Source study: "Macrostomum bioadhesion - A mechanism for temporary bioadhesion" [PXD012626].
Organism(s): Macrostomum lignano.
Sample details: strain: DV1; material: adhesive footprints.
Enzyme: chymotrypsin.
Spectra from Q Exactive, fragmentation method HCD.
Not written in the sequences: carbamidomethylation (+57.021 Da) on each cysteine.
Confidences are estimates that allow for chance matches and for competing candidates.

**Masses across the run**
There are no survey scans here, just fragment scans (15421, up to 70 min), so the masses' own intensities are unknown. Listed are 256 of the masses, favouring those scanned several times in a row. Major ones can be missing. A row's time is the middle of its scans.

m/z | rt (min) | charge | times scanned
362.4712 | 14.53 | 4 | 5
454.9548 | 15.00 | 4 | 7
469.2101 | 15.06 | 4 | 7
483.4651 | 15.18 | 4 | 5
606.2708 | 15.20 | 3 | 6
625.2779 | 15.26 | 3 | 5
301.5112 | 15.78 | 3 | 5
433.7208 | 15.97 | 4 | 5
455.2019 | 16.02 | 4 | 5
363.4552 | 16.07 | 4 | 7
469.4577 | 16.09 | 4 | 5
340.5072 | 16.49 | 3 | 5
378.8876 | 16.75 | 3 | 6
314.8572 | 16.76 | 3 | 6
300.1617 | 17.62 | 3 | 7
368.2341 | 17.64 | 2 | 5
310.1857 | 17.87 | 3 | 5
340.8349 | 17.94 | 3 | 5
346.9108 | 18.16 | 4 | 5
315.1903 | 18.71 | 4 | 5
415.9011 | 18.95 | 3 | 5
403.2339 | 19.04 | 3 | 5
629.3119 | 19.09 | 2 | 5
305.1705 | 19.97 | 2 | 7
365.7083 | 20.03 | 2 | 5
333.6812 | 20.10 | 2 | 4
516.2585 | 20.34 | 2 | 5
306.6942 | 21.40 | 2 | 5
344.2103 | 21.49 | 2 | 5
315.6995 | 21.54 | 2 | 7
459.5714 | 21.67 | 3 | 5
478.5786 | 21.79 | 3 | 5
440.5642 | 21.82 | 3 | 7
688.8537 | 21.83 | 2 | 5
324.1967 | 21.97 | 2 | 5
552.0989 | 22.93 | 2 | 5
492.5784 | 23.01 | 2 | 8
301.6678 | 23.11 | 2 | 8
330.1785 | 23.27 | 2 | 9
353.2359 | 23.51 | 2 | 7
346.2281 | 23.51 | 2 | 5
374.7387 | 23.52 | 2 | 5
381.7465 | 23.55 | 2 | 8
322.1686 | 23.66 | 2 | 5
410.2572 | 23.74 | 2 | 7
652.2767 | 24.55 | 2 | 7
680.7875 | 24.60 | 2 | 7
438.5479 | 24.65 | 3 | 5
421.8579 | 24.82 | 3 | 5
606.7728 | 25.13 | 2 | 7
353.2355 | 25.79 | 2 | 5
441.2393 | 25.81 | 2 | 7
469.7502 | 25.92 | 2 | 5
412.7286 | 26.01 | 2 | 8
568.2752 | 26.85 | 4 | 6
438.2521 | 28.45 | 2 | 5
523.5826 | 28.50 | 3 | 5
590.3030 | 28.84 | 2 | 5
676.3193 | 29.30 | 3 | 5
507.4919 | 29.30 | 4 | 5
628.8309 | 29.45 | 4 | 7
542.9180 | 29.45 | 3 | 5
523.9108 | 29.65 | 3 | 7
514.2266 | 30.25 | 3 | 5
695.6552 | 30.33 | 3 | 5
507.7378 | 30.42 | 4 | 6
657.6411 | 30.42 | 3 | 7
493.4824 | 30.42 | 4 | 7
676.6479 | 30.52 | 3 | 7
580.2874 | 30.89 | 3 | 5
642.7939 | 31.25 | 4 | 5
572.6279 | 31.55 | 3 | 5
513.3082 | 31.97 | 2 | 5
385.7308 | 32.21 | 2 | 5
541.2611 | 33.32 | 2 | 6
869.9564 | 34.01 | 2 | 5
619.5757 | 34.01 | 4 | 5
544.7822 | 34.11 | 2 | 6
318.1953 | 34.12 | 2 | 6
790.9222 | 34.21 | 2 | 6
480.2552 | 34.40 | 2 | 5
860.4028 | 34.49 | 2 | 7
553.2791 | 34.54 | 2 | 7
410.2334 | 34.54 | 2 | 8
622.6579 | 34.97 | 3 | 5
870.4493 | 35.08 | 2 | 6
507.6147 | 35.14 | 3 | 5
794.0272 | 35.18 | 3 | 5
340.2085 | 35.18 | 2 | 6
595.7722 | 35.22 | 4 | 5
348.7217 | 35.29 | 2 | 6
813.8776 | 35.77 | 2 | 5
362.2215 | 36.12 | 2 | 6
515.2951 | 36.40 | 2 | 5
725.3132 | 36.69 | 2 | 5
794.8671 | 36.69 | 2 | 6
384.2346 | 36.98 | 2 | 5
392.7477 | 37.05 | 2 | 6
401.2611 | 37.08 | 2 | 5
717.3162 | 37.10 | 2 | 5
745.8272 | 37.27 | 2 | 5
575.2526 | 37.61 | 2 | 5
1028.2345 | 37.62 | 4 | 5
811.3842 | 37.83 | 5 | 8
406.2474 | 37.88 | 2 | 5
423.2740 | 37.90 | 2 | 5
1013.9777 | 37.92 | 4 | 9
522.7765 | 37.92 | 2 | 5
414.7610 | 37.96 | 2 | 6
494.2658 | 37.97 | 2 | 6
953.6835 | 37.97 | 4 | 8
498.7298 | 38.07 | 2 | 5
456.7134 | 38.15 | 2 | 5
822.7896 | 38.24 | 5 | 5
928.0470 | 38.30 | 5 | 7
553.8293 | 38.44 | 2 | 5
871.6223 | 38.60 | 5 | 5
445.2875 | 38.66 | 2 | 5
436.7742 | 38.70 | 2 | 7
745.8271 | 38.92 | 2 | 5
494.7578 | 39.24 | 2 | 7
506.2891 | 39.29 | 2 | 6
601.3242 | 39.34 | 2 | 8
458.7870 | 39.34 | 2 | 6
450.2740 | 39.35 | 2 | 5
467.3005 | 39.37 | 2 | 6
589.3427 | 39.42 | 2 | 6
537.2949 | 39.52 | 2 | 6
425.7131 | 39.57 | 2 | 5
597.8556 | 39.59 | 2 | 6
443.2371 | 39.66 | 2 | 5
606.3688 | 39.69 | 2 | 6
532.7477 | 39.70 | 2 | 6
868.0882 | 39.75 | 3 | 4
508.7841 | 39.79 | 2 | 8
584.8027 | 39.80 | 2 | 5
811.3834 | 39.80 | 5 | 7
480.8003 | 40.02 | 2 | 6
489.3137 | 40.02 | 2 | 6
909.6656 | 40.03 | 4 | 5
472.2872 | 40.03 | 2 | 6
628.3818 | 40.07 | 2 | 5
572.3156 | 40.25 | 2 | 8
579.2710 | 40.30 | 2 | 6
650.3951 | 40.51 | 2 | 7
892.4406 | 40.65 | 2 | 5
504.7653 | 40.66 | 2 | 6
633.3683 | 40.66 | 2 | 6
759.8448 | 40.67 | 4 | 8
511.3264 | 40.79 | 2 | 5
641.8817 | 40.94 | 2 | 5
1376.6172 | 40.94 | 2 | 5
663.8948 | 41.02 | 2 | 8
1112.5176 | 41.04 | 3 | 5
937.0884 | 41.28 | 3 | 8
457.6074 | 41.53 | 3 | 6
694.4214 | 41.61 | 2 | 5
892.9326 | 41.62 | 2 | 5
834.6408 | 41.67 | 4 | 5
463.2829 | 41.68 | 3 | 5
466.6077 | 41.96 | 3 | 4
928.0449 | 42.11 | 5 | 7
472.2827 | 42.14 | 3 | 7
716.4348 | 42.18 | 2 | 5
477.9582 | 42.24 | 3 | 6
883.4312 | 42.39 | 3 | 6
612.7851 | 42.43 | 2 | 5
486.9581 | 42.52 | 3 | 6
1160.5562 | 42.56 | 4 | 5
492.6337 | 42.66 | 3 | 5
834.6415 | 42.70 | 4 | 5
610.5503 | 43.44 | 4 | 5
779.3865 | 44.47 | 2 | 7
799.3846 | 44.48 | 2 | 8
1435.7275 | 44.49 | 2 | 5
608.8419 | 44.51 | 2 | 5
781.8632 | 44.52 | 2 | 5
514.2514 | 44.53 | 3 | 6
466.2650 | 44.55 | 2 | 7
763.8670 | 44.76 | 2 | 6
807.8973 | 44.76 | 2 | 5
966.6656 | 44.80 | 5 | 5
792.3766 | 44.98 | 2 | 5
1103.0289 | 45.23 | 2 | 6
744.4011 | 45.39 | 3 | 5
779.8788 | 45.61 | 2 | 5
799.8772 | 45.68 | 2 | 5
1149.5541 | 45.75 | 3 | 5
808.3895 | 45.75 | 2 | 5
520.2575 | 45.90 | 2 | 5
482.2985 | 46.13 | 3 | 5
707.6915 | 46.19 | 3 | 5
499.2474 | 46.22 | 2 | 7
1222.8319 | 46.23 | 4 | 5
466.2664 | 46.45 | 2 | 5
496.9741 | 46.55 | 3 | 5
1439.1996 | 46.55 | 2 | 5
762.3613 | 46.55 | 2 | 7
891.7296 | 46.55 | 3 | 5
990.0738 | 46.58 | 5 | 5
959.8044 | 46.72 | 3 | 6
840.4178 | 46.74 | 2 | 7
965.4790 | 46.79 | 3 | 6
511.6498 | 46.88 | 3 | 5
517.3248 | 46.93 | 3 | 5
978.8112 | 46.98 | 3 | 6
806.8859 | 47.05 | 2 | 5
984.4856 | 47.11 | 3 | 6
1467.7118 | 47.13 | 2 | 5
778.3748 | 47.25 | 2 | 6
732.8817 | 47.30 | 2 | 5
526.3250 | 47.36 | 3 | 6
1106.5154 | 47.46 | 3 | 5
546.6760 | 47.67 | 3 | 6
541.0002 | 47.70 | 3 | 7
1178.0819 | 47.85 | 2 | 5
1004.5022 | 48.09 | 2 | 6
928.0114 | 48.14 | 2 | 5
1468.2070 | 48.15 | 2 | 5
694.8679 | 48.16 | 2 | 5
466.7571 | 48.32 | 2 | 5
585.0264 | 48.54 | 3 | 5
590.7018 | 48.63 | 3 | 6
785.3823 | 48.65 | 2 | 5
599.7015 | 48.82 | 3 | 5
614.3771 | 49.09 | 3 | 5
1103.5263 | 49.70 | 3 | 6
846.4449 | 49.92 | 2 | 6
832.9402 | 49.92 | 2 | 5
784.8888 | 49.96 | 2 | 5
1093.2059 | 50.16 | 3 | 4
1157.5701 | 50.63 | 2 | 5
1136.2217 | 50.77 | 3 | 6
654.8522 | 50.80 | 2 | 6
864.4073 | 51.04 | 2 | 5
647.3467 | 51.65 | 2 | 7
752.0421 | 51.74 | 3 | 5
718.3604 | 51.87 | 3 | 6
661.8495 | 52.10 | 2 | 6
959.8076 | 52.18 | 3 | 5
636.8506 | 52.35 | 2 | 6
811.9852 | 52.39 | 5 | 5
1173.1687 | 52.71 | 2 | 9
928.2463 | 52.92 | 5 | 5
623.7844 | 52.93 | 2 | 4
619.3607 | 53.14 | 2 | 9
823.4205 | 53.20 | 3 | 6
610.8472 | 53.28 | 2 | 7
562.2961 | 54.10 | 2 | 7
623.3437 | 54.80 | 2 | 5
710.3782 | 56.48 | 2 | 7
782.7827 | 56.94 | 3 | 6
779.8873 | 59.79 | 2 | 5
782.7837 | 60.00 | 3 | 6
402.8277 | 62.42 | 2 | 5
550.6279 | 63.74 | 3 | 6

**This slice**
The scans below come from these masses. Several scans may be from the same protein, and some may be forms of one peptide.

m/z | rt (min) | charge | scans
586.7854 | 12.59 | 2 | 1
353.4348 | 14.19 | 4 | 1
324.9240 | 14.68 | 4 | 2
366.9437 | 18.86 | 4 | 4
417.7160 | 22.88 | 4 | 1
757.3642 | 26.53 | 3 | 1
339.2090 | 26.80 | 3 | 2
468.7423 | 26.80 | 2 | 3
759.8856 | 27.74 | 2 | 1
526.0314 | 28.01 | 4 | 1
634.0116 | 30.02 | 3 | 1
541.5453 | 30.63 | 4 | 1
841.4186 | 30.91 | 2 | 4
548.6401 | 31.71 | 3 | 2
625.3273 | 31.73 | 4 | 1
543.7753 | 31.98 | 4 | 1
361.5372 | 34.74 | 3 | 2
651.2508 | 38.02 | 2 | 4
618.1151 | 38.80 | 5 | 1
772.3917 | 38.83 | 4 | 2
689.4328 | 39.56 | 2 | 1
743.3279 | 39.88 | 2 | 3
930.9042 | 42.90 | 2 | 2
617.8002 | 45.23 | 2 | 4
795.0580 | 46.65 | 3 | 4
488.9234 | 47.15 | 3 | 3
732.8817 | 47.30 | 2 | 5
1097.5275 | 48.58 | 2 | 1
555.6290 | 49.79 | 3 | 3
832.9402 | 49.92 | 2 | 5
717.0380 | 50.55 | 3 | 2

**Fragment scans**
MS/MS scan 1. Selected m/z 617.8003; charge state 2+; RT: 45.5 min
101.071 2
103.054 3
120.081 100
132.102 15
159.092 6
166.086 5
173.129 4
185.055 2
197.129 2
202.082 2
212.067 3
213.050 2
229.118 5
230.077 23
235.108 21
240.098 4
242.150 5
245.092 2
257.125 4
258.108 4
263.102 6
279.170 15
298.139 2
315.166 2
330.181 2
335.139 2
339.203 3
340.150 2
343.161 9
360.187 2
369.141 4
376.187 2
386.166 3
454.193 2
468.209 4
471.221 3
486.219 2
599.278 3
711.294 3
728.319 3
Explained peaks:
y1 +L	132.102
y2 +F	279.170
b2 +DN	230.077
b3 +L	343.161
b4 +Q	471.221
b5 +Q	599.278
b6 +E	728.319
y3-H2O	376.187
b2-H2O	212.067
b2-NH3	213.050
b4-NH3	454.193
b6-NH3	711.294
a2	202.082
a3	315.166
int. ID	229.118
int. DF-CO	235.108
int. QE-H2O	240.098
int. LQ	242.150
int. QQ	257.125
int. QE	258.108
int. DF	263.102
int. QQE	386.166
int. QEID	486.219
immonium Q	101.071
immonium F	120.081
Rank 1: DNLQQEIDFL
Confidence: near certain, 99%
Source protein: Keratin, type II cytoskeletal 1 (KRT1, P04264, Homo sapiens) (or a close relative), a common contaminant

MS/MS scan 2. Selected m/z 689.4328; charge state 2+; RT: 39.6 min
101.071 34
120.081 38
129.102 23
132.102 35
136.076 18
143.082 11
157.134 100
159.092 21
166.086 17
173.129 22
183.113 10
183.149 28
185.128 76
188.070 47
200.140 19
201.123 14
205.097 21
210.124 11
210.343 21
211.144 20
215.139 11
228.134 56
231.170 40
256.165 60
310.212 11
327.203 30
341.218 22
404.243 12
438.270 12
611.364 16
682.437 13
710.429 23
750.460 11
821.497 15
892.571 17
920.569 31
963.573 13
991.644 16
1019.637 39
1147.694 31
Explained peaks:
y1 +L	132.102
y2 +V	231.170
b2 +AL	185.128
b3 +A	256.165
b4 +A	327.203
b7 +AGR	611.364
b8 +V	710.429
b9^2+ +P	404.243
b10 +I	920.569
b11 +V	1019.637
b12 +Q	1147.694
y3-H2O	341.218
a2	157.134
a8	682.437
a10	892.571
a11	991.644
int. AA	143.082
int. PI-CO	183.149
int. VQ-CO	200.140
int. PI	211.144
int. VQ	228.134
int. VPI	310.212
int. PIVQ	438.270
immonium Q	101.071
Rank 1: ALAAAGRVPIVQVL
Confidence: near certain, 99%
Source protein: Aminopeptidase (A0A1I8JMB8)

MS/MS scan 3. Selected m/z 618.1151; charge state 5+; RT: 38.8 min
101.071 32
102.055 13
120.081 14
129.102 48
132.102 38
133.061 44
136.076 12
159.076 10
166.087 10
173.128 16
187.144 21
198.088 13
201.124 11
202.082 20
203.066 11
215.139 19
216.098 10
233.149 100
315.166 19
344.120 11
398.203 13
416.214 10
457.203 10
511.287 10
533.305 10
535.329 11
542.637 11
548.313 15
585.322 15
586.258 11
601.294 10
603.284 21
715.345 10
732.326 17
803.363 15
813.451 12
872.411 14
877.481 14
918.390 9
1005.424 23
Explained peaks:
y1 +N	133.061
y5	603.284
y6 +E	732.326
y7 +A	803.363
y8 +D	918.390
y9 +S	1005.424
b5	601.294
b14^2+	813.451
b14^3+	542.637
b15^2+ +Q	877.481
b15^3+	585.322
y5-NH3	586.258
int. ISN	315.166
int. QSIS	416.214
immonium Q	101.071
immonium E	102.055
Rank 1: RSEIDNVKKQISNLQQSISDAEQRGEN
Confidence: very likely, 90%
Source protein: Keratin, type II cytoskeletal 1 (KRT1, P04264, Homo sapiens) (or a close relative), a common contaminant

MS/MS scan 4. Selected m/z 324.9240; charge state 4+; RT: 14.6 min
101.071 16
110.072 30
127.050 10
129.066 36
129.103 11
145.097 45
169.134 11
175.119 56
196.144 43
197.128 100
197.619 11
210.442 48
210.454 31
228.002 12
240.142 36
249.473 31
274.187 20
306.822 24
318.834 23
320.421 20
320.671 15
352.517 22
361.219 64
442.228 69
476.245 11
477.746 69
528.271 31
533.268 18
Explained peaks:
y1 +R	175.119
y2 +V	274.187
y3 +S	361.219
y4 +D	476.245
y5 +G	533.268
y8^2+ +GRH	442.228
y9^2+ +A	477.746
y9^3+	318.834
y10^2+ +T	528.271
y10^3+	352.517
a1	101.071
precursor-H2O^4+	320.421
precursor-NH3^4+	320.671
int. AG	129.066
immonium H	110.072
Rank 1: QITAGRHGDSVR
Confidence: near certain, 99%
Source protein: Keratin, type II cytoskeletal 1 (KRT1, P04264, Homo sapiens) (or a close relative), a common contaminant

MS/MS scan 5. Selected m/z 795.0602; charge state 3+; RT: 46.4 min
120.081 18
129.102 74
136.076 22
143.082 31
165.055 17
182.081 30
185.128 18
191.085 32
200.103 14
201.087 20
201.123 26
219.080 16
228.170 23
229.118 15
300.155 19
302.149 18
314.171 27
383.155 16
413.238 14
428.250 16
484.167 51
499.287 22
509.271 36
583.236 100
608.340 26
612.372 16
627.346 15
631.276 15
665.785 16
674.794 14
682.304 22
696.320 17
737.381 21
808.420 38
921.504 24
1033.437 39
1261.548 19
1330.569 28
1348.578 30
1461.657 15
Explained peaks:
y1 +Y	182.081
y4 +KAQ	509.271
y5 +V	608.340
y6 +E	737.381
y7 +A	808.420
y8 +I	921.504
b2 +SM	219.080
b9	1033.437
b11 +LD	1261.548
b11^2+	631.276
b12 +S	1348.578
b12^2+	674.794
b13 +I	1461.657
b12-H2O	1330.569
b12-H2O^2+	665.785
a2	191.085
int. IA	185.128
int. AQ	200.103
int. AE	201.087
int. SL	201.123
int. VK	228.170
int. LD	229.118
int. AEV	300.155
int. IAE	314.171
int. IAEV	413.238
int. AEVK	428.250
immonium Y	136.076
Rank 1: SMDNNRSLDLDSIIAEVKAQY at M+1
Confidence: near certain, 99%
Source protein: Keratin, type II cytoskeletal 1 (KRT1, P04264, Homo sapiens) (or a close relative), a common contaminant

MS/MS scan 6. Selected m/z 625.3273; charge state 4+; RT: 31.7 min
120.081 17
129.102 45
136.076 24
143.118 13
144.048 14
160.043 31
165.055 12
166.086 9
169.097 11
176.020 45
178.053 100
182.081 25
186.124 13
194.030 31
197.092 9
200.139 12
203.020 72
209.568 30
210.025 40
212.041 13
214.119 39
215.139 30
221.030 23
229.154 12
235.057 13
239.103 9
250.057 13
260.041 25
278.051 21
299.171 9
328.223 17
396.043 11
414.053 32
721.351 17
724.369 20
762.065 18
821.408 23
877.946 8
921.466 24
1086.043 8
Explained peaks:
y1 +Y	182.081
y2 +G	239.103
y16^2+	721.351
y18^2+ +SI	821.408
y19^2+ +I	877.946
y20^2+ +S	921.466
y24^2+	1086.043
y24^3+	724.369
y25^3+ +L	762.065
b2 +VN	214.119
b2-NH3	197.092
a2	186.124
immonium F	120.081
immonium Y	136.076
Rank 1: VNLGGSKSISISVARGGGRGSGFGGGY at M+1
Confidence: very likely, 90%
Source protein: Keratin, type II cytoskeletal 1 (KRT1, P04264, Homo sapiens) (or a close relative), a common contaminant

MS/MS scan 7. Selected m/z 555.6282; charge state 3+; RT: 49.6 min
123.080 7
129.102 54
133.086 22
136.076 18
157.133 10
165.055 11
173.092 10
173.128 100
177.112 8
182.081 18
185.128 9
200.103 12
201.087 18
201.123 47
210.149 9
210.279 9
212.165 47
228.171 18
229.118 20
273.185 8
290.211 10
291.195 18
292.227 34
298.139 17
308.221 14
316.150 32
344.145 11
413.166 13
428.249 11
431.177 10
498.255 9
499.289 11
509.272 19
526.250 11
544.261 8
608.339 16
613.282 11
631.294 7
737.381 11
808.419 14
Explained peaks:
y1 +Y	182.081
y4 +KAQ	509.272
y5 +V	608.339
y6 +E	737.381
y7 +A	808.419
b2 +SL	201.123
b3 +D	316.150
b5 +LD	544.261
b6 +S	631.294
b3-H2O	298.139
b5-H2O	526.250
b6-H2O	613.282
a2	173.128
int. IA-CO	157.133
int. AE-CO	173.092
int. IA	185.128
int. AQ	200.103
int. AE	201.087
int. VK	228.171
int. LD	229.118
int. DLD	344.145
int. AEVK	428.249
int. DLDS	431.177
immonium Y	136.076
Rank 1: SLDLDSIIAEVKAQY
Confidence: near certain, 98%
Source protein: Keratin, type II cytoskeletal 1 (KRT1, P04264, Homo sapiens) (or a close relative), a common contaminant

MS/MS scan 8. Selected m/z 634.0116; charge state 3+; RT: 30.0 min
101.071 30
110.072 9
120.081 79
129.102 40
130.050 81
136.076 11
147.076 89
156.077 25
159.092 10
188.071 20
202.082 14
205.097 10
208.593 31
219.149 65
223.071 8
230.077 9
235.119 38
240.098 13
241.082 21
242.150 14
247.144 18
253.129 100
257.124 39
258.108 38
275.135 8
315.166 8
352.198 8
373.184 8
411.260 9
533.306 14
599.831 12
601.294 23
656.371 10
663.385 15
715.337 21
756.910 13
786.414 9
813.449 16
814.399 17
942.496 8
Explained peaks:
y1 +Q	147.076
y2 +Q	275.135
b3 +RSE	373.184
b5 +ID	601.294
b6 +N	715.337
b7 +V	814.399
b8 +K	942.496
b10^2+ +KQ	599.831
b11^2+ +I	656.371
b13^2+ +SN	756.910
b14^2+ +L	813.449
y1-NH3	130.050
y2-H2O	257.124
y2-NH3	258.108
a7	786.414
int. ISN	315.166
immonium Q	101.071
Rank 1: RSEIDNVKKQISNLQQ
Confidence: near certain, 99%
Source protein: Keratin, type II cytoskeletal 1 (KRT1, P04264, Homo sapiens) (or a close relative), a common contaminant

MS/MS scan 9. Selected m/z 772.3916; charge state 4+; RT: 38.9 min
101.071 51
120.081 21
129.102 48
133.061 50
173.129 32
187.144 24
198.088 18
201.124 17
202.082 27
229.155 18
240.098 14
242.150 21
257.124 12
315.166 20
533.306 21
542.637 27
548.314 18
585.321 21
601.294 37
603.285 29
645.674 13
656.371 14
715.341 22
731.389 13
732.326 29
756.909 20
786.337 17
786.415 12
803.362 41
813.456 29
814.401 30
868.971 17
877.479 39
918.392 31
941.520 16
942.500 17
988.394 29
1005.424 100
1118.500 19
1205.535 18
Same neutral mass as scan 3, at another charge and at about the same time. Recurring here: scan 3's b15^2+, b15^3+, y1, y5, y6, y7, y8 and y9.
Explained peaks:
y1 +N	133.061
y5	603.285
y6 +E	732.326
y7 +A	803.362
y8 +D	918.392
y9 +S	1005.424
y10 +I	1118.500
y11 +S	1205.535
b5	601.294
b6 +N	715.341
b7 +V	814.401
b8 +K	942.500
b11^2+ +KQI	656.371
b13^2+ +SN	756.909
b14^2+ +L	813.456
b14^3+	542.637
b15^2+ +Q	877.479
b15^3+	585.321
b16^2+ +Q	941.520
y7-NH3	786.337
y9-NH3	988.394
b15-NH3^2+	868.971
a7	786.415
int. IS-CO	173.129
int. IS	201.124
int. SN	202.082
int. QI	242.150
int. QQ	257.124
int. ISN	315.166
immonium Q	101.071
Rank 1: RSEIDNVKKQISNLQQSISDAEQRGEN
Confidence: near certain, 99%
Source protein: Keratin, type II cytoskeletal 1 (KRT1, P04264, Homo sapiens) (or a close relative), a common contaminant

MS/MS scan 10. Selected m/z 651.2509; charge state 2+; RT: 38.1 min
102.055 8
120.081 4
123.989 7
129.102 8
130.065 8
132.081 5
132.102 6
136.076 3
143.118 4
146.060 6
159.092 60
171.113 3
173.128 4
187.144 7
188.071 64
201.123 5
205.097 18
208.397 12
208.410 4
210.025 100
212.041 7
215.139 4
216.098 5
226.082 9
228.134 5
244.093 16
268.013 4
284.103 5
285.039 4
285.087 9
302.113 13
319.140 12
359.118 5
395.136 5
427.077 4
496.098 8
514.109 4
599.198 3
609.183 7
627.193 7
Explained peaks: none made
Rank 1: unknown

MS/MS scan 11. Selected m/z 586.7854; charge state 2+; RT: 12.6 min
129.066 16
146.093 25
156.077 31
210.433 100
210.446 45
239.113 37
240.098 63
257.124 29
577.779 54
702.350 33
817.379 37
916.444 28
Explained peaks:
y1 +H	156.077
y6	702.350
y7 +D	817.379
b2 +QQ	257.124
b8	916.444
b2-H2O	239.113
b2-NH3	240.098
precursor-H2O^2+	577.779
Rank 1: QQVDTSTRTH
Confidence: near certain, 99%
Source protein: Keratin, type II cytoskeletal 1 (KRT1, P04264, Homo sapiens) (or a close relative), a common contaminant

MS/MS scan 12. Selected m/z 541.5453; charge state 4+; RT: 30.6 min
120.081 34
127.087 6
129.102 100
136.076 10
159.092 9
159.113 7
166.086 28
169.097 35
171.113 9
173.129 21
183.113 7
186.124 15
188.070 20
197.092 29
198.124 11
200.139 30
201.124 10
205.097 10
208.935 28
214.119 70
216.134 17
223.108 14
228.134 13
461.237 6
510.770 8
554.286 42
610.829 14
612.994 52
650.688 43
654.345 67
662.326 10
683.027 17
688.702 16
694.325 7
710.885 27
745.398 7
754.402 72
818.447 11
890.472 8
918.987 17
Explained peaks:
y1 +F	166.086
y2 +G	223.108
y8	694.325
y10^2+ +AR	461.237
y11^2+ +V	510.770
y12^2+ +S	554.286
y13^2+ +I	610.829
y14^2+ +S	654.345
y15^2+ +I	710.885
y16^2+ +S	754.402
y17^2+ +K	818.447
y19^2+ +GS	890.472
y20^2+ +G	918.987
y20^3+	612.994
y21^3+ +L	650.688
y22^3+ +N	688.702
b2 +VN	214.119
y2-H2O	205.097
y16-H2O^2+	745.398
b2-NH3	197.092
a2	186.124
int. LG	171.113
int. SI-CO	173.129
int. SI-H2O	183.113
int. SK-H2O	198.124
int. NL-CO	200.139
int. SI	201.124
int. SK	216.134
int. NL	228.134
immonium F	120.081
Rank 1: VNLGGSKSISISVARGGGRGSGF
Confidence: near certain, 99%
Source protein: Keratin, type II cytoskeletal 1 (KRT1, P04264, Homo sapiens) (or a close relative), a common contaminant

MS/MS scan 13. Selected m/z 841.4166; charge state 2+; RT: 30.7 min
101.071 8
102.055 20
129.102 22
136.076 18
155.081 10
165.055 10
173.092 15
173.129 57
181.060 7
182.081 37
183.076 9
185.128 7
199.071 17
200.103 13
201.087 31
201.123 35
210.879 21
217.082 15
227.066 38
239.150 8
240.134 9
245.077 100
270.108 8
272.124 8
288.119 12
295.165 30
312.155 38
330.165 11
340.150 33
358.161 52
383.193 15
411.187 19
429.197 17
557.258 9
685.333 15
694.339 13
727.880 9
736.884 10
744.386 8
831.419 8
Explained peaks:
y1 +Y	182.081
y2 +L	295.165
b2 +ED	245.077
b3 +I	358.161
b4 +A	429.197
b5 +Q	557.258
b13^2+	694.339
b2-H2O	227.066
b3-H2O	340.150
b4-H2O	411.187
b13-H2O^2+	685.333
a1	102.055
a2	217.082
a3	330.165
int. AE-CO	173.092
int. SL-CO	173.129
int. AE-H2O	183.076
int. IA	185.128
int. AQ	200.103
int. AE	201.087
int. SL	201.123
int. AES-H2O	270.108
int. AEA	272.124
int. AES	288.119
immonium Q	101.071
immonium Y	136.076
Rank 1: EDIAQKSKAEAESLY
Confidence: very likely, 90%
Source protein: Keratin, type II cytoskeletal 1 (KRT1, P04264, Homo sapiens) (or a close relative), a common contaminant

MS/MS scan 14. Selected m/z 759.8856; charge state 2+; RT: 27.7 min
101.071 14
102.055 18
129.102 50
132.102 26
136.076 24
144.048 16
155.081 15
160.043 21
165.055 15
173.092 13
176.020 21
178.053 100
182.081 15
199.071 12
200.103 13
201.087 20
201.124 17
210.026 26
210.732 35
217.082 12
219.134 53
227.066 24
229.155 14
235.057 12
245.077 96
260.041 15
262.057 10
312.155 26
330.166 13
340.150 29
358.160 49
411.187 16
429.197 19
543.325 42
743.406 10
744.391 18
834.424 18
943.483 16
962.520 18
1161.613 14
Against scan 13, this peptide measures about 163.06 Da lighter. The peaks in common include that scan's b2, b3 and b4. Shifted by that mass: scan 13's y2 to 132.102 (y1 here).
Explained peaks:
y1 +L	132.102
y2 +S	219.134
y8	834.424
y9 +K	962.520
y11 +AQ	1161.613
b2 +ED	245.077
b3 +I	358.160
b4 +A	429.197
y2-H2O	201.124
b2-H2O	227.066
b3-H2O	340.150
b4-H2O	411.187
a1	102.055
a2	217.082
a3	330.166
int. AE-CO	173.092
int. AQ	200.103
int. AE	201.087
immonium Q	101.071
Rank 1: EDIAQKSKAEAESL
Confidence: near certain, 99%
Source protein: Keratin, type II cytoskeletal 1 (KRT1, P04264, Homo sapiens) (or a close relative), a common contaminant

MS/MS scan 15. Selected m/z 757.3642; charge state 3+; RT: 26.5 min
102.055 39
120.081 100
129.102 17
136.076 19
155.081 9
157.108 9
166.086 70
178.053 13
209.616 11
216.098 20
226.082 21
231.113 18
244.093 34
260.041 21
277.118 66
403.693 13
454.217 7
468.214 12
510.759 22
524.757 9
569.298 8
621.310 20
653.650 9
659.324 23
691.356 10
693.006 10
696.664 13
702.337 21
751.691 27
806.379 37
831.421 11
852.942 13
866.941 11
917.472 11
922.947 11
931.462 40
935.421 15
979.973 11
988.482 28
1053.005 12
Explained peaks:
y1 +F	166.086
b5	691.356
b6 +D	806.379
b6^2+	403.693
b7 +E	935.421
b7^2+	468.214
b8^2+ +I	524.757
b13^2+	831.421
b14^2+ +A	866.941
b15^2+ +E	931.462
b16^2+ +N	988.482
b17^2+ +E	1053.005
y2-H2O	277.118
b15-NH3^2+	922.947
b16-NH3^2+	979.973
precursor-NH3^3+	751.691
int. TN	216.098
int. EN-H2O	226.082
int. EN	244.093
immonium E	102.055
immonium F	120.081
immonium Y	136.076
Rank 1: RNKYEDEINKRTNAENEF
Confidence: near certain, 99%
Source protein: Keratin, type II cytoskeletal 1 (KRT1, P04264, Homo sapiens) (or a close relative), a common contaminant

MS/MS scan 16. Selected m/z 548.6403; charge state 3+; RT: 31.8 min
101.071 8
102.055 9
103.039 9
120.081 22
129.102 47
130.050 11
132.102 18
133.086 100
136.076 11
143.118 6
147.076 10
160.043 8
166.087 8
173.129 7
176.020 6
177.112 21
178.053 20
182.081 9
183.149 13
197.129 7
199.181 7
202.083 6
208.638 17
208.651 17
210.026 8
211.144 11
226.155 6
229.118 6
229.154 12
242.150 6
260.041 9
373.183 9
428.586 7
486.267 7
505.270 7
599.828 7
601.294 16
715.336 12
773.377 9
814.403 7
Relative to scan 8, this peptide measures about 256.11 Da lighter. The peaks in common include that scan's b3, b5, b6, b7 and b10^2+.
Explained peaks:
y1 +L	132.102
b3 +RSE	373.183
b4 +I	486.267
b5 +D	601.294
b6 +N	715.336
b7 +V	814.403
b10^2+ +KKQ	599.828
y2-NH3	229.118
immonium Q	101.071
immonium E	102.055
Rank 1: RSEIDNVKKQISNL
Confidence: near certain, 99%
Source protein: Keratin, type II cytoskeletal 1 (KRT1, P04264, Homo sapiens) (or a close relative), a common contaminant

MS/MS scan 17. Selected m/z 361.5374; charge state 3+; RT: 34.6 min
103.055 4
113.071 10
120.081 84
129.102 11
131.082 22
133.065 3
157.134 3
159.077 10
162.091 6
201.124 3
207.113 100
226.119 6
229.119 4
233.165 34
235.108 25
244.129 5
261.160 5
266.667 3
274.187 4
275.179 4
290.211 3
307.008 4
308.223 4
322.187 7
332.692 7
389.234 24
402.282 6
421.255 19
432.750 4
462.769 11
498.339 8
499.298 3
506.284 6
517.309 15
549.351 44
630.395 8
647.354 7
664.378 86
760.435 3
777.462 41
Explained peaks:
y2 +RF	322.187
y3 +V	421.255
y4 +K	549.351
y4^2+	275.179
y5 +D	664.378
y5^2+	332.692
y6 +I	777.462
y6^2+	389.234
y7^2+ +F	462.769
y8^2+ +S	506.284
b2 +AS	159.077
y4-NH3^2+	266.667
y5-NH3	647.354
y6-NH3	760.435
a2	131.082
int. ID-CO	201.124
int. SF-CO	207.113
int. ID	229.119
int. FI-CO	233.165
int. SF	235.108
int. DK	244.129
int. FI	261.160
int. DKVR	499.298
immonium F	120.081
Rank 1: ASFIDKVRF
Confidence: near certain, 99%
Source protein: Keratin, type II cytoskeletal 1 (KRT1, P04264, Homo sapiens) (or a close relative), a common contaminant

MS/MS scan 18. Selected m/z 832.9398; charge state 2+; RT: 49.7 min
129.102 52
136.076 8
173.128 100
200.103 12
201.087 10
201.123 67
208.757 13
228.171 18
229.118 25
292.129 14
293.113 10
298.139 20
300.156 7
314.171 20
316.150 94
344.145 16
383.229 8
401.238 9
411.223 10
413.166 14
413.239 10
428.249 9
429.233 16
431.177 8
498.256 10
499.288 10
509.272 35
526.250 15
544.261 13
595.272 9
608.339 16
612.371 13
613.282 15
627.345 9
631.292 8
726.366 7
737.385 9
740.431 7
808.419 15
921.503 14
Same neutral mass as scan 7, in a different charge state and at about the same time. The peaks in common include scan 7's b2, b3, b5, b6, y4, y5, y6 and y7.
Explained peaks:
y4	509.272
y5 +V	608.339
y6 +E	737.385
y7 +A	808.419
y8 +I	921.503
b2 +SL	201.123
b3 +D	316.150
b4 +L	429.233
b5 +D	544.261
b6 +S	631.292
y2-H2O	292.129
y2-NH3	293.113
b3-H2O	298.139
b4-H2O	411.223
b5-H2O	526.250
b6-H2O	613.282
b7-H2O	726.366
a2	173.128
a4	401.238
int. AQ	200.103
int. AE	201.087
int. VK	228.171
int. LD	229.118
int. AEV	300.156
int. IAE	314.171
int. DLD	344.145
int. IAEV	413.239
int. AEVK	428.249
int. DLDS	431.177
immonium Y	136.076
Rank 1: SLDLDSIIAEVKAQY
Confidence: near certain, 99%
Source protein: Keratin, type II cytoskeletal 1 (KRT1, P04264, Homo sapiens) (or a close relative), a common contaminant

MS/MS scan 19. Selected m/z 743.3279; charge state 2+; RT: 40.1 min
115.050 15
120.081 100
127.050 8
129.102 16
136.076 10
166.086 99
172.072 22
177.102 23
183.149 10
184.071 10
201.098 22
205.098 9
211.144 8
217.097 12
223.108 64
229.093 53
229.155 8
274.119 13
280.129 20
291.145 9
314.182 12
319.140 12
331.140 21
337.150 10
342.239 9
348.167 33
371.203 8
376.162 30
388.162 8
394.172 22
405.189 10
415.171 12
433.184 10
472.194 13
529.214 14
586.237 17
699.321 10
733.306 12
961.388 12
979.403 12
Explained peaks:
y1 +F	166.086
y2 +G	223.108
y3 +G	280.129
y4 +G	337.150
y5 +G	394.172
b2 +GG	115.050
b3 +G	172.072
b4 +G	229.093
b5 +F	376.162
b6 +G	433.184
b14	979.403
y2-H2O	205.098
y4-H2O	319.140
b6-H2O	415.171
b7-H2O	472.194
b8-H2O	529.214
b9-H2O	586.237
b10-H2O	733.306
b14-H2O	961.388
a4	201.098
a5	348.167
a6	405.189
immonium F	120.081
Rank 1: GGGGFGGGGFGGGGIGGGGF
Confidence: near certain, 99%
Source protein: Keratin, type II cytoskeletal 1 (KRT1, P04264, Homo sapiens) (or a close relative), a common contaminant

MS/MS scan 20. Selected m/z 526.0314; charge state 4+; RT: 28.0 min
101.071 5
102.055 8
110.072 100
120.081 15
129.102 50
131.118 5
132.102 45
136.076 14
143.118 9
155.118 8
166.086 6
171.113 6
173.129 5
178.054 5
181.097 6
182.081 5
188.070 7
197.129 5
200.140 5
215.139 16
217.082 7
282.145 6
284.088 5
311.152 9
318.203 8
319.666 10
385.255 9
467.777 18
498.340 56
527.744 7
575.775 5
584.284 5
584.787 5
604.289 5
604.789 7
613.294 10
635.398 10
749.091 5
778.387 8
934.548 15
Explained peaks:
y1 +L	132.102
y4 +PIR	498.340
y5 +H	635.398
y5^2+	318.203
y8 +PTT	934.548
y8^2+	467.777
b2 +KA	200.140
b6^2+	319.666
b10^2+	527.744
b11^2+ +L	584.284
b6-NH3^2+	311.152
b11-NH3^2+	575.775
int. ES	217.082
immonium E	102.055
immonium H	110.072
b11^2+ isotope	584.787
Rank 1: KAATEHAESELPTTHPIRL
Confidence: very likely, 90%
Source protein: 14-3-3 domain-containing protein (BOX15_Mlig010039g1, A0A267DBP9)

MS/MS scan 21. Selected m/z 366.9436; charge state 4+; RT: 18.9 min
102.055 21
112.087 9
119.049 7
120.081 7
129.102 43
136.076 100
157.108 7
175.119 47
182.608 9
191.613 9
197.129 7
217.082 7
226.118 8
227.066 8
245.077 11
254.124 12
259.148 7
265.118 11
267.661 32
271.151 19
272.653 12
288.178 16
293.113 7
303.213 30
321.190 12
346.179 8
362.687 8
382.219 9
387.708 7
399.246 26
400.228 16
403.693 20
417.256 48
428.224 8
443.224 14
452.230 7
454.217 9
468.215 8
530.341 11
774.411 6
Explained peaks:
y1 +R	175.119
y2 +K	303.213
y3 +N	417.256
y4 +I	530.341
y6 +DE	774.411
y6^2+	387.708
y7^2+ +E	452.230
b2 +RN	271.151
b3 +K	399.246
b5^2+ +YE	346.179
b6^2+ +D	403.693
b7^2+ +E	468.215
y1-H2O	157.108
y3-NH3	400.228
y5-H2O^2+	321.190
y7-H2O^2+	443.224
b2-NH3	254.124
b3-NH3	382.219
b3-NH3^2+	191.613
b4-H2O^2+	272.653
precursor-NH3^4+	362.687
int. ED-CO	217.082
int. ED-H2O	227.066
int. ED	245.077
int. YE-CO	265.118
int. YE	293.113
immonium E	102.055
immonium R-NH3	112.087
immonium Y	136.076
Rank 1: RNKYEDEINKR
Confidence: near certain, 99%
Source protein: Keratin, type II cytoskeletal 1 (KRT1, P04264, Homo sapiens) (or a close relative), a common contaminant

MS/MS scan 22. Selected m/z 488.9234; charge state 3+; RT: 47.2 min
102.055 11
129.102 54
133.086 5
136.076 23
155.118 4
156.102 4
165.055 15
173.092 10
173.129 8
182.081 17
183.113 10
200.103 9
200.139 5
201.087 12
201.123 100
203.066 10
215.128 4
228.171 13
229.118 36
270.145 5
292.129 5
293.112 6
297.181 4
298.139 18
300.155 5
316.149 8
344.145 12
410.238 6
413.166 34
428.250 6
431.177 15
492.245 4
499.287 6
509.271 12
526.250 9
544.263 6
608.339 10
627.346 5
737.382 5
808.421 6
Relative to scan 7, the neutral mass is about 200.11 Da lighter. Shared peaks include that scan's y1, y4, y5, y6 and y7. Shifted by that mass: scan 7's b5 to 344.145 (b3 here), b6 to 431.177 (b4 here).
Explained peaks:
y1 +Y	182.081
y4 +KAQ	509.271
y5 +V	608.339
y6 +E	737.382
y7 +A	808.421
b2 +DL	229.118
b3 +D	344.145
b4 +S	431.177
b5 +I	544.263
y2-H2O	292.129
y2-NH3	293.112
y4-NH3	492.245
b4-H2O	413.166
b5-H2O	526.250
a2	201.123
a3	316.149
int. AE-CO	173.092
int. AQ	200.103
int. KA	200.139
int. AE	201.087
int. DS	203.066
int. VK	228.171
int. AEV	300.155
int. AEVK	428.250
immonium E	102.055
immonium Y	136.076
Rank 1: DLDSIIAEVKAQY
Confidence: near certain, 99%
Source protein: Keratin, type II cytoskeletal 1 (KRT1, P04264, Homo sapiens) (or a close relative), a common contaminant

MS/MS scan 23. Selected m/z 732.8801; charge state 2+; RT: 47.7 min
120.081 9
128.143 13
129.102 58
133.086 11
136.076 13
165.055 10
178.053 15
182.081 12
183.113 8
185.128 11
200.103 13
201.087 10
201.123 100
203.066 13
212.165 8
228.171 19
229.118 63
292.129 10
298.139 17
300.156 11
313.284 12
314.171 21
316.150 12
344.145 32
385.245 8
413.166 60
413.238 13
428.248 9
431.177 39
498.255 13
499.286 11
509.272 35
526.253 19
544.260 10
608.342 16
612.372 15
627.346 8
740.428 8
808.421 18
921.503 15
The same neutral mass as scan 22, at another charge. The peaks in common include scan 22's b2, b3, b4, b5, y1, y4, y5 and y7.
Explained peaks:
y1 +Y	182.081
y4 +KAQ	509.272
y5 +V	608.342
y7 +AE	808.421
y8 +I	921.503
b2 +DL	229.118
b3 +D	344.145
b4 +S	431.177
b5 +I	544.260
y2-H2O	292.129
b4-H2O	413.166
b5-H2O	526.253
a2	201.123
a3	316.150
int. IA	185.128
int. AQ	200.103
int. AE	201.087
int. DS	203.066
int. VK	228.171
int. AEV	300.156
int. IAE	314.171
int. SIIA	385.245
int. IAEV	413.238
int. AEVK	428.248
immonium Y	136.076
Rank 1: DLDSIIAEVKAQY
Confidence: near certain, 99%
Source protein: Keratin, type II cytoskeletal 1 (KRT1, P04264, Homo sapiens) (or a close relative), a common contaminant

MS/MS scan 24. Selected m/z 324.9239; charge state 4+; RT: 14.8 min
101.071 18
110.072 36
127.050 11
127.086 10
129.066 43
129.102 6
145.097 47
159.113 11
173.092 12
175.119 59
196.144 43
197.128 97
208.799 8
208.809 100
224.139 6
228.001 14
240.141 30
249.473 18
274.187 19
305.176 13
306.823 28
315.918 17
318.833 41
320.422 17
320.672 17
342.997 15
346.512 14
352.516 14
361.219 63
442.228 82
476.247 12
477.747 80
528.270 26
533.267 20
The same precursor as scan 4 and at about the same time. Shared peaks include that scan's y3, y4, y5, y8^2+, y9^2+, y9^3+, y10^2+ and y10^3+.
Explained peaks:
y1 +R	175.119
y2 +V	274.187
y3 +S	361.219
y4 +D	476.247
y5 +G	533.267
y8^2+ +GRH	442.228
y9^2+ +A	477.747
y9^3+	318.833
y10^2+ +T	528.270
y10^3+	352.516
b2-H2O	224.139
b6-H2O^2+	305.176
a1	101.071
precursor-H2O^4+	320.422
precursor-NH3^4+	320.672
int. AG	129.066
int. TA-CO	145.097
int. TA	173.092
immonium H	110.072
Rank 1: QITAGRHGDSVR
Confidence: near certain, 99%
Source protein: Keratin, type II cytoskeletal 1 (KRT1, P04264, Homo sapiens) (or a close relative), a common contaminant

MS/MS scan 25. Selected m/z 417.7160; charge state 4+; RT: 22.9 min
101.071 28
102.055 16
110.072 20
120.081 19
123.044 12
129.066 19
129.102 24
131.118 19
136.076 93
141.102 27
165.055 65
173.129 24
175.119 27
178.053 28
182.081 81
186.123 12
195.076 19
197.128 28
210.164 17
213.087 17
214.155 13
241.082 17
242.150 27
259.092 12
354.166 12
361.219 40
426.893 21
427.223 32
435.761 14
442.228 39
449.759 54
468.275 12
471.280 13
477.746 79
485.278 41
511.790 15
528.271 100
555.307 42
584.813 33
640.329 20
Against scan 4, the neutral mass is about 371.17 Da heavier. Recurring here: that scan's y1, y3, y8^2+, y9^2+ and y10^2+.
Explained peaks:
y1 +R	175.119
y3 +SV	361.219
y8^2+	442.228
y9^2+ +A	477.746
y10^2+ +T	528.271
y11^2+ +I	584.813
b2 +EE	259.092
y12-NH3^2+	640.329
b2-H2O	241.082
b3-H2O	354.166
a1	102.055
immonium Q	101.071
immonium H	110.072
Rank 1: EELQITAGRHGDSVR
Confidence: near certain, 99%
Source protein: Keratin, type II cytoskeletal 1 (KRT1, P04264, Homo sapiens) (or a close relative), a common contaminant

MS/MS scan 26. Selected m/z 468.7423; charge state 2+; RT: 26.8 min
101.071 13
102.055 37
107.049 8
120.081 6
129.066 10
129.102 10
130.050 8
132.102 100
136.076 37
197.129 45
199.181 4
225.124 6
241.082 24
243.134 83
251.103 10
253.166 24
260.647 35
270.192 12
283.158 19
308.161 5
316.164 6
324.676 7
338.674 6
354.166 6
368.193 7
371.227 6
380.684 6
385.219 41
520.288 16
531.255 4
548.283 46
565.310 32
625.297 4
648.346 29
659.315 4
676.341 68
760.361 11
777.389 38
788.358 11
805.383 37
Explained peaks:
y1 +L	132.102
b2 +LR	270.192
b3 +D	385.219
b4 +Y	548.283
b5 +Q	676.341
b5^2+	338.674
b6 +E	805.383
y2-H2O	243.134
b2-NH3	253.166
b3-NH3	368.193
b4-NH3	531.255
b5-NH3	659.315
b6-NH3	788.358
a4	520.288
a5	648.346
a6	777.389
immonium Q	101.071
immonium E	102.055
immonium Y	136.076
Rank 1: LRDYQEL
Confidence: likely, 80%
Source protein: Keratin, type II cytoskeletal 1 (KRT1, P04264, Homo sapiens) (or a close relative), a common contaminant, if the peptide is right

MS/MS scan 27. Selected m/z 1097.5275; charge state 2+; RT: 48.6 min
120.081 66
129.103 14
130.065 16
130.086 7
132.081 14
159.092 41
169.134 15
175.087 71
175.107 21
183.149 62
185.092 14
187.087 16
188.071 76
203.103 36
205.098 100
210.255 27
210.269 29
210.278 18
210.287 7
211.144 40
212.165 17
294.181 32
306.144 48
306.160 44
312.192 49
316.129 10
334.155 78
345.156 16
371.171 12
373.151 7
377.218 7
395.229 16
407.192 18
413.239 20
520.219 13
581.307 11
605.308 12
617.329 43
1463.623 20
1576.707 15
Explained peaks:
y1 +W	205.098
y2 +T	306.144
y3 +T	407.192
y5 +PI	617.329
b2 +FW	334.155
b4 +EG	520.219
b12	1463.623
b13 +I	1576.707
y1-H2O	187.087
a2	306.160
int. TT-CO	175.107
int. IP-CO	183.149
int. TT-H2O	185.092
int. TT	203.103
int. IP	211.144
int. PIT-H2O	294.181
int. PIT	312.192
int. WE	316.129
int. WEG	373.151
int. PITT	413.239
immonium F	120.081
immonium W	159.092
Rank 1: FWEGLEDEVDKDIPITTW at M+1
Confidence: very likely, 90%
Source protein: Uncharacterized protein (BOX15_Mlig007627g1, A0A267ENW8)

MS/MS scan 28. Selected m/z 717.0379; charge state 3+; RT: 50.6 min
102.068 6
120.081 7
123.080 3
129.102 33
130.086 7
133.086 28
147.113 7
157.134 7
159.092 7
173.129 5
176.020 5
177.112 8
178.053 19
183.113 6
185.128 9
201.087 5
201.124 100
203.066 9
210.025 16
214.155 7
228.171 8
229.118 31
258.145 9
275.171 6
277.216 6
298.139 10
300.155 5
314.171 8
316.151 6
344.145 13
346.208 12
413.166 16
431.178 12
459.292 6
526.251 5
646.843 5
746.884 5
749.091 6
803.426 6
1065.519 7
Relative to scan 22, the neutral mass is about 684.34 Da heavier. The peaks in common include that scan's b2, b3 and b4.
Explained peaks:
y1 +K	147.113
y2 +Q	275.171
y3 +A	346.208
y4 +I	459.292
y9	1065.519
y11^2+ +VK	646.843
y13^2+ +AE	746.884
y14^2+ +I	803.426
b2 +DL	229.118
b3 +D	344.145
b4 +S	431.178
y1-H2O	129.102
y1-NH3	130.086
y2-NH3	258.145
b4-H2O	413.166
b5-H2O	526.251
a2	201.124
a3	316.151
int. IA-CO	157.134
int. IA	185.128
int. AE	201.087
int. DS	203.066
int. VK	228.171
int. AEV	300.155
int. IAE	314.171
Rank 1: DLDSIIAEVKAQYEDIAQK
Confidence: near certain, 99%
Source protein: Keratin, type II cytoskeletal 1 (KRT1, P04264, Homo sapiens) (or a close relative), a common contaminant

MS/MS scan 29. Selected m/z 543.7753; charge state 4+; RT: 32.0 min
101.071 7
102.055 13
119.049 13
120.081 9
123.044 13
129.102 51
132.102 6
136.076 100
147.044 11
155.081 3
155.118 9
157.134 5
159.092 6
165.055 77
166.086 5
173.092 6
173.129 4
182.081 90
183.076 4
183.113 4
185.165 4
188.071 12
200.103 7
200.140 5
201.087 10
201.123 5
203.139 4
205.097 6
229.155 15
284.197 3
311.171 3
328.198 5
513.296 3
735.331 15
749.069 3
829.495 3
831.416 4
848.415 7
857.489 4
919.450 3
Against scan 13, the neutral mass is about 490.25 Da heavier. Recurring here: scan 13's y1. Moved by the same mass: scan 13's b2 to 735.331 (b6 here), b3 to 848.415 (b7 here), b4 to 919.450 (b8 here).
Explained peaks:
y1 +Y	182.081
b2 +KA	200.140
b3 +Q	328.198
b6 +YED	735.331
b7 +I	848.415
b8 +A	919.450
b2-NH3	183.113
b3-NH3	311.171
int. AE-CO	173.092
int. SL-CO	173.129
int. AE-H2O	183.076
int. AQ	200.103
int. AE	201.087
int. SL	201.123
immonium Q	101.071
immonium E	102.055
immonium Y	136.076
Rank 1: KAQYEDIAQKSKAEAESLY
Confidence: very likely, 90%
Source protein: Keratin, type II cytoskeletal 1 (KRT1, P04264, Homo sapiens) (or a close relative), a common contaminant

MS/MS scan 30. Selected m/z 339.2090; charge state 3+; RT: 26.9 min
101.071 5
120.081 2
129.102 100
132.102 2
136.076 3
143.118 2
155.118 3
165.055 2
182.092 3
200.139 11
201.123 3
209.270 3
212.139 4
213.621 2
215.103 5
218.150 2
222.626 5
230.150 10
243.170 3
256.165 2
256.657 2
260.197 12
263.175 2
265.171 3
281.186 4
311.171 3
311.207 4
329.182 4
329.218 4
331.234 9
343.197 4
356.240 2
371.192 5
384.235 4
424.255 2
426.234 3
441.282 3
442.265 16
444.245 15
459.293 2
Explained peaks:
y1 +L	132.102
y2 +K	260.197
y3 +A	331.234
y4 +Q	459.293
b2 +TK	230.150
b3 +V	329.218
b4 +D	444.245
b4^2+	222.626
b6^2+ +LQ	343.197
y2-NH3	243.170
y4-H2O	441.282
y4-NH3	442.265
b2-H2O	212.139
b3-H2O	311.207
b4-H2O	426.234
b4-H2O^2+	213.621
immonium Q	101.071
Rank 1: TKVDLQAKL
Confidence: near certain, 99%
Source protein: Keratin, type II cytoskeletal 1 (KRT1, P04264, Homo sapiens) (or a close relative), a common contaminant

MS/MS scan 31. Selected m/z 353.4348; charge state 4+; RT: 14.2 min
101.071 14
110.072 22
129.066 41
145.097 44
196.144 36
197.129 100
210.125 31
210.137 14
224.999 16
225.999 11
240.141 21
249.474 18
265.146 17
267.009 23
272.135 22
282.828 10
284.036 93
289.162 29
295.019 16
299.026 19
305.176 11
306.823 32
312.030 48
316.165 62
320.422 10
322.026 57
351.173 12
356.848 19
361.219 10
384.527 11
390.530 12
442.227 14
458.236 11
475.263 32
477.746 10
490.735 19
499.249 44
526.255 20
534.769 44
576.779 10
Relative to scan 4, this peptide measures about 114.04 Da heavier. Moved by the same mass, divided by the ion's charge: that scan's y1 to 289.162 (y2 here), y3 to 475.263 (y4 here), y8^2+ to 499.249 (y9^2+ here), y9^2+ to 534.769 (y10^2+ here), y9^3+ to 356.848 (y10^3+ here).
Explained peaks:
y2 +RN	289.162
y4 +SV	475.263
y9^2+	499.249
y10^2+ +A	534.769
y10^3+	356.848
y11^3+ +T	390.530
y2-NH3	272.135
y4-NH3	458.236
y9-NH3^2+	490.735
y10-NH3^2+	526.255
y11-NH3^2+	576.779
b6-H2O^2+	305.176
a1	101.071
immonium H	110.072
Rank 1: QITAGRHGDSVRN
Confidence: very likely, 90%
Source protein: Keratin, type II cytoskeletal 1 (KRT1, P04264, Homo sapiens) (or a close relative), a common contaminant

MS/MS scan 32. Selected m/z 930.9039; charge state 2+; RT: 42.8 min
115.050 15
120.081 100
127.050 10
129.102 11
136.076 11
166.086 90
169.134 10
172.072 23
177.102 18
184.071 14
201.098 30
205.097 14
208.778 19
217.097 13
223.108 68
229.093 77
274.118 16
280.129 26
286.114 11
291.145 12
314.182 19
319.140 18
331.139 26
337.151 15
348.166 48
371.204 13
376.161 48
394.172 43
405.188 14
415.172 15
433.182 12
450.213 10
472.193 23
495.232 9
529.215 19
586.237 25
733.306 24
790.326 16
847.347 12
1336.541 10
Relative to scan 19, this peptide measures about 375.15 Da heavier. Recurring here: that scan's b4, b5, b6, y1, y2, y3, y4 and y5.
Explained peaks:
y1 +F	166.086
y2 +G	223.108
y3 +G	280.129
y4 +G	337.151
y5 +G	394.172
b2 +GG	115.050
b3 +G	172.072
b4 +G	229.093
b5 +F	376.161
b6 +G	433.182
y2-H2O	205.097
y4-H2O	319.140
b6-H2O	415.172
b7-H2O	472.193
b8-H2O	529.215
b9-H2O	586.237
b10-H2O	733.306
b11-H2O	790.326
b12-H2O	847.347
b19-H2O	1336.541
a4	201.098
a5	348.166
a6	405.188
immonium F	120.081
Rank 1: GGGGFGGGGFGGGGFGGGGIGGGGF
Confidence: very likely, 90%
Source protein: Keratin, type II cytoskeletal 1 (KRT1, P04264, Homo sapiens) (or a close relative), a common contaminant

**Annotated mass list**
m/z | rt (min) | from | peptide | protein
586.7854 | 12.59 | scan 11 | QQVDTSTRTH | KRT1 of Homo sapiens (or a close relative), a contaminant
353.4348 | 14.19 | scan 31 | QITAGRHGDSVRN | KRT1 of Homo sapiens (or a close relative), a contaminant
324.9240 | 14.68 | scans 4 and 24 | QITAGRHGDSVR | KRT1 of Homo sapiens (or a close relative), a contaminant
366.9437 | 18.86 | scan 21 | RNKYEDEINKR | KRT1 of Homo sapiens (or a close relative), a contaminant
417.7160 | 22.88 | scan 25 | EELQITAGRHGDSVR | KRT1 of Homo sapiens (or a close relative), a contaminant
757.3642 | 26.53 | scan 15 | RNKYEDEINKRTNAENEF | KRT1 of Homo sapiens (or a close relative), a contaminant
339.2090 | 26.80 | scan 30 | TKVDLQAKL | KRT1 of Homo sapiens (or a close relative), a contaminant
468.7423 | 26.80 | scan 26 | LRDYQEL (uncertain) | KRT1 of Homo sapiens (or a close relative), a contaminant, if the peptide is right
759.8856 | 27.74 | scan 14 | EDIAQKSKAEAESL | KRT1 of Homo sapiens (or a close relative), a contaminant
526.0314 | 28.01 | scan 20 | KAATEHAESELPTTHPIRL | 14-3-3 domain-containing protein (A0A267DBP9)
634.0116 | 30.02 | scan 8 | RSEIDNVKKQISNLQQ | KRT1 of Homo sapiens (or a close relative), a contaminant
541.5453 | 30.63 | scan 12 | VNLGGSKSISISVARGGGRGSGF | KRT1 of Homo sapiens (or a close relative), a contaminant
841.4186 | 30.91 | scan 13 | EDIAQKSKAEAESLY | KRT1 of Homo sapiens (or a close relative), a contaminant
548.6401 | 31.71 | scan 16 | RSEIDNVKKQISNL | KRT1 of Homo sapiens (or a close relative), a contaminant
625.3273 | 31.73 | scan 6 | VNLGGSKSISISVARGGGRGSGFGGGY at M+1 | KRT1 of Homo sapiens (or a close relative), a contaminant
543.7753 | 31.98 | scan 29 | KAQYEDIAQKSKAEAESLY | KRT1 of Homo sapiens (or a close relative), a contaminant
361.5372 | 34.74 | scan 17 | ASFIDKVRF | KRT1 of Homo sapiens (or a close relative), a contaminant
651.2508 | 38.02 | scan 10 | unknown | -
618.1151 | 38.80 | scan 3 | RSEIDNVKKQISNLQQSISDAEQRGEN | KRT1 of Homo sapiens (or a close relative), a contaminant
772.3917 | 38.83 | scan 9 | RSEIDNVKKQISNLQQSISDAEQRGEN | KRT1 of Homo sapiens (or a close relative), a contaminant
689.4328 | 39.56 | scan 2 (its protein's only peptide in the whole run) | ALAAAGRVPIVQVL | Aminopeptidase (A0A1I8JMB8) (rests on one peptide)
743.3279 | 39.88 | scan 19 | GGGGFGGGGFGGGGIGGGGF | KRT1 of Homo sapiens (or a close relative), a contaminant
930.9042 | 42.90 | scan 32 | GGGGFGGGGFGGGGFGGGGIGGGGF | KRT1 of Homo sapiens (or a close relative), a contaminant
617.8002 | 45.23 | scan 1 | DNLQQEIDFL | KRT1 of Homo sapiens (or a close relative), a contaminant
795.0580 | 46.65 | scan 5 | SMDNNRSLDLDSIIAEVKAQY at M+1 | KRT1 of Homo sapiens (or a close relative), a contaminant
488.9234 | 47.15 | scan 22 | DLDSIIAEVKAQY | KRT1 of Homo sapiens (or a close relative), a contaminant
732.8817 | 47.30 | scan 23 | DLDSIIAEVKAQY | KRT1 of Homo sapiens (or a close relative), a contaminant
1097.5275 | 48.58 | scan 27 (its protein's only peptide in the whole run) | FWEGLEDEVDKDIPITTW at M+1 | Uncharacterized protein (A0A267ENW8) (rests on one peptide)
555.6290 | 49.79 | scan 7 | SLDLDSIIAEVKAQY | KRT1 of Homo sapiens (or a close relative), a contaminant
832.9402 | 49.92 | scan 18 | SLDLDSIIAEVKAQY | KRT1 of Homo sapiens (or a close relative), a contaminant
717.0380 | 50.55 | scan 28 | DLDSIIAEVKAQYEDIAQK | KRT1 of Homo sapiens (or a close relative), a contaminant

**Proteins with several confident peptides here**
- Scans 1, 3, 4, 5, 6, 7, 8, 9, 11, 12, 13, 14, 15, 16, 17, 18, 19, 21, 22, 23, 24, 25, 28, 29, 30, 31 and 32: 23 peptides of Keratin, type II cytoskeletal 1 (KRT1, P04264, Homo sapiens), a common contaminant. These scans cover residues 68-119, 192-200, 216-225, 267-284, 297-315, 338-373, 378-393 and 409-435 of its 644 residues. Scan 26 may belong here too.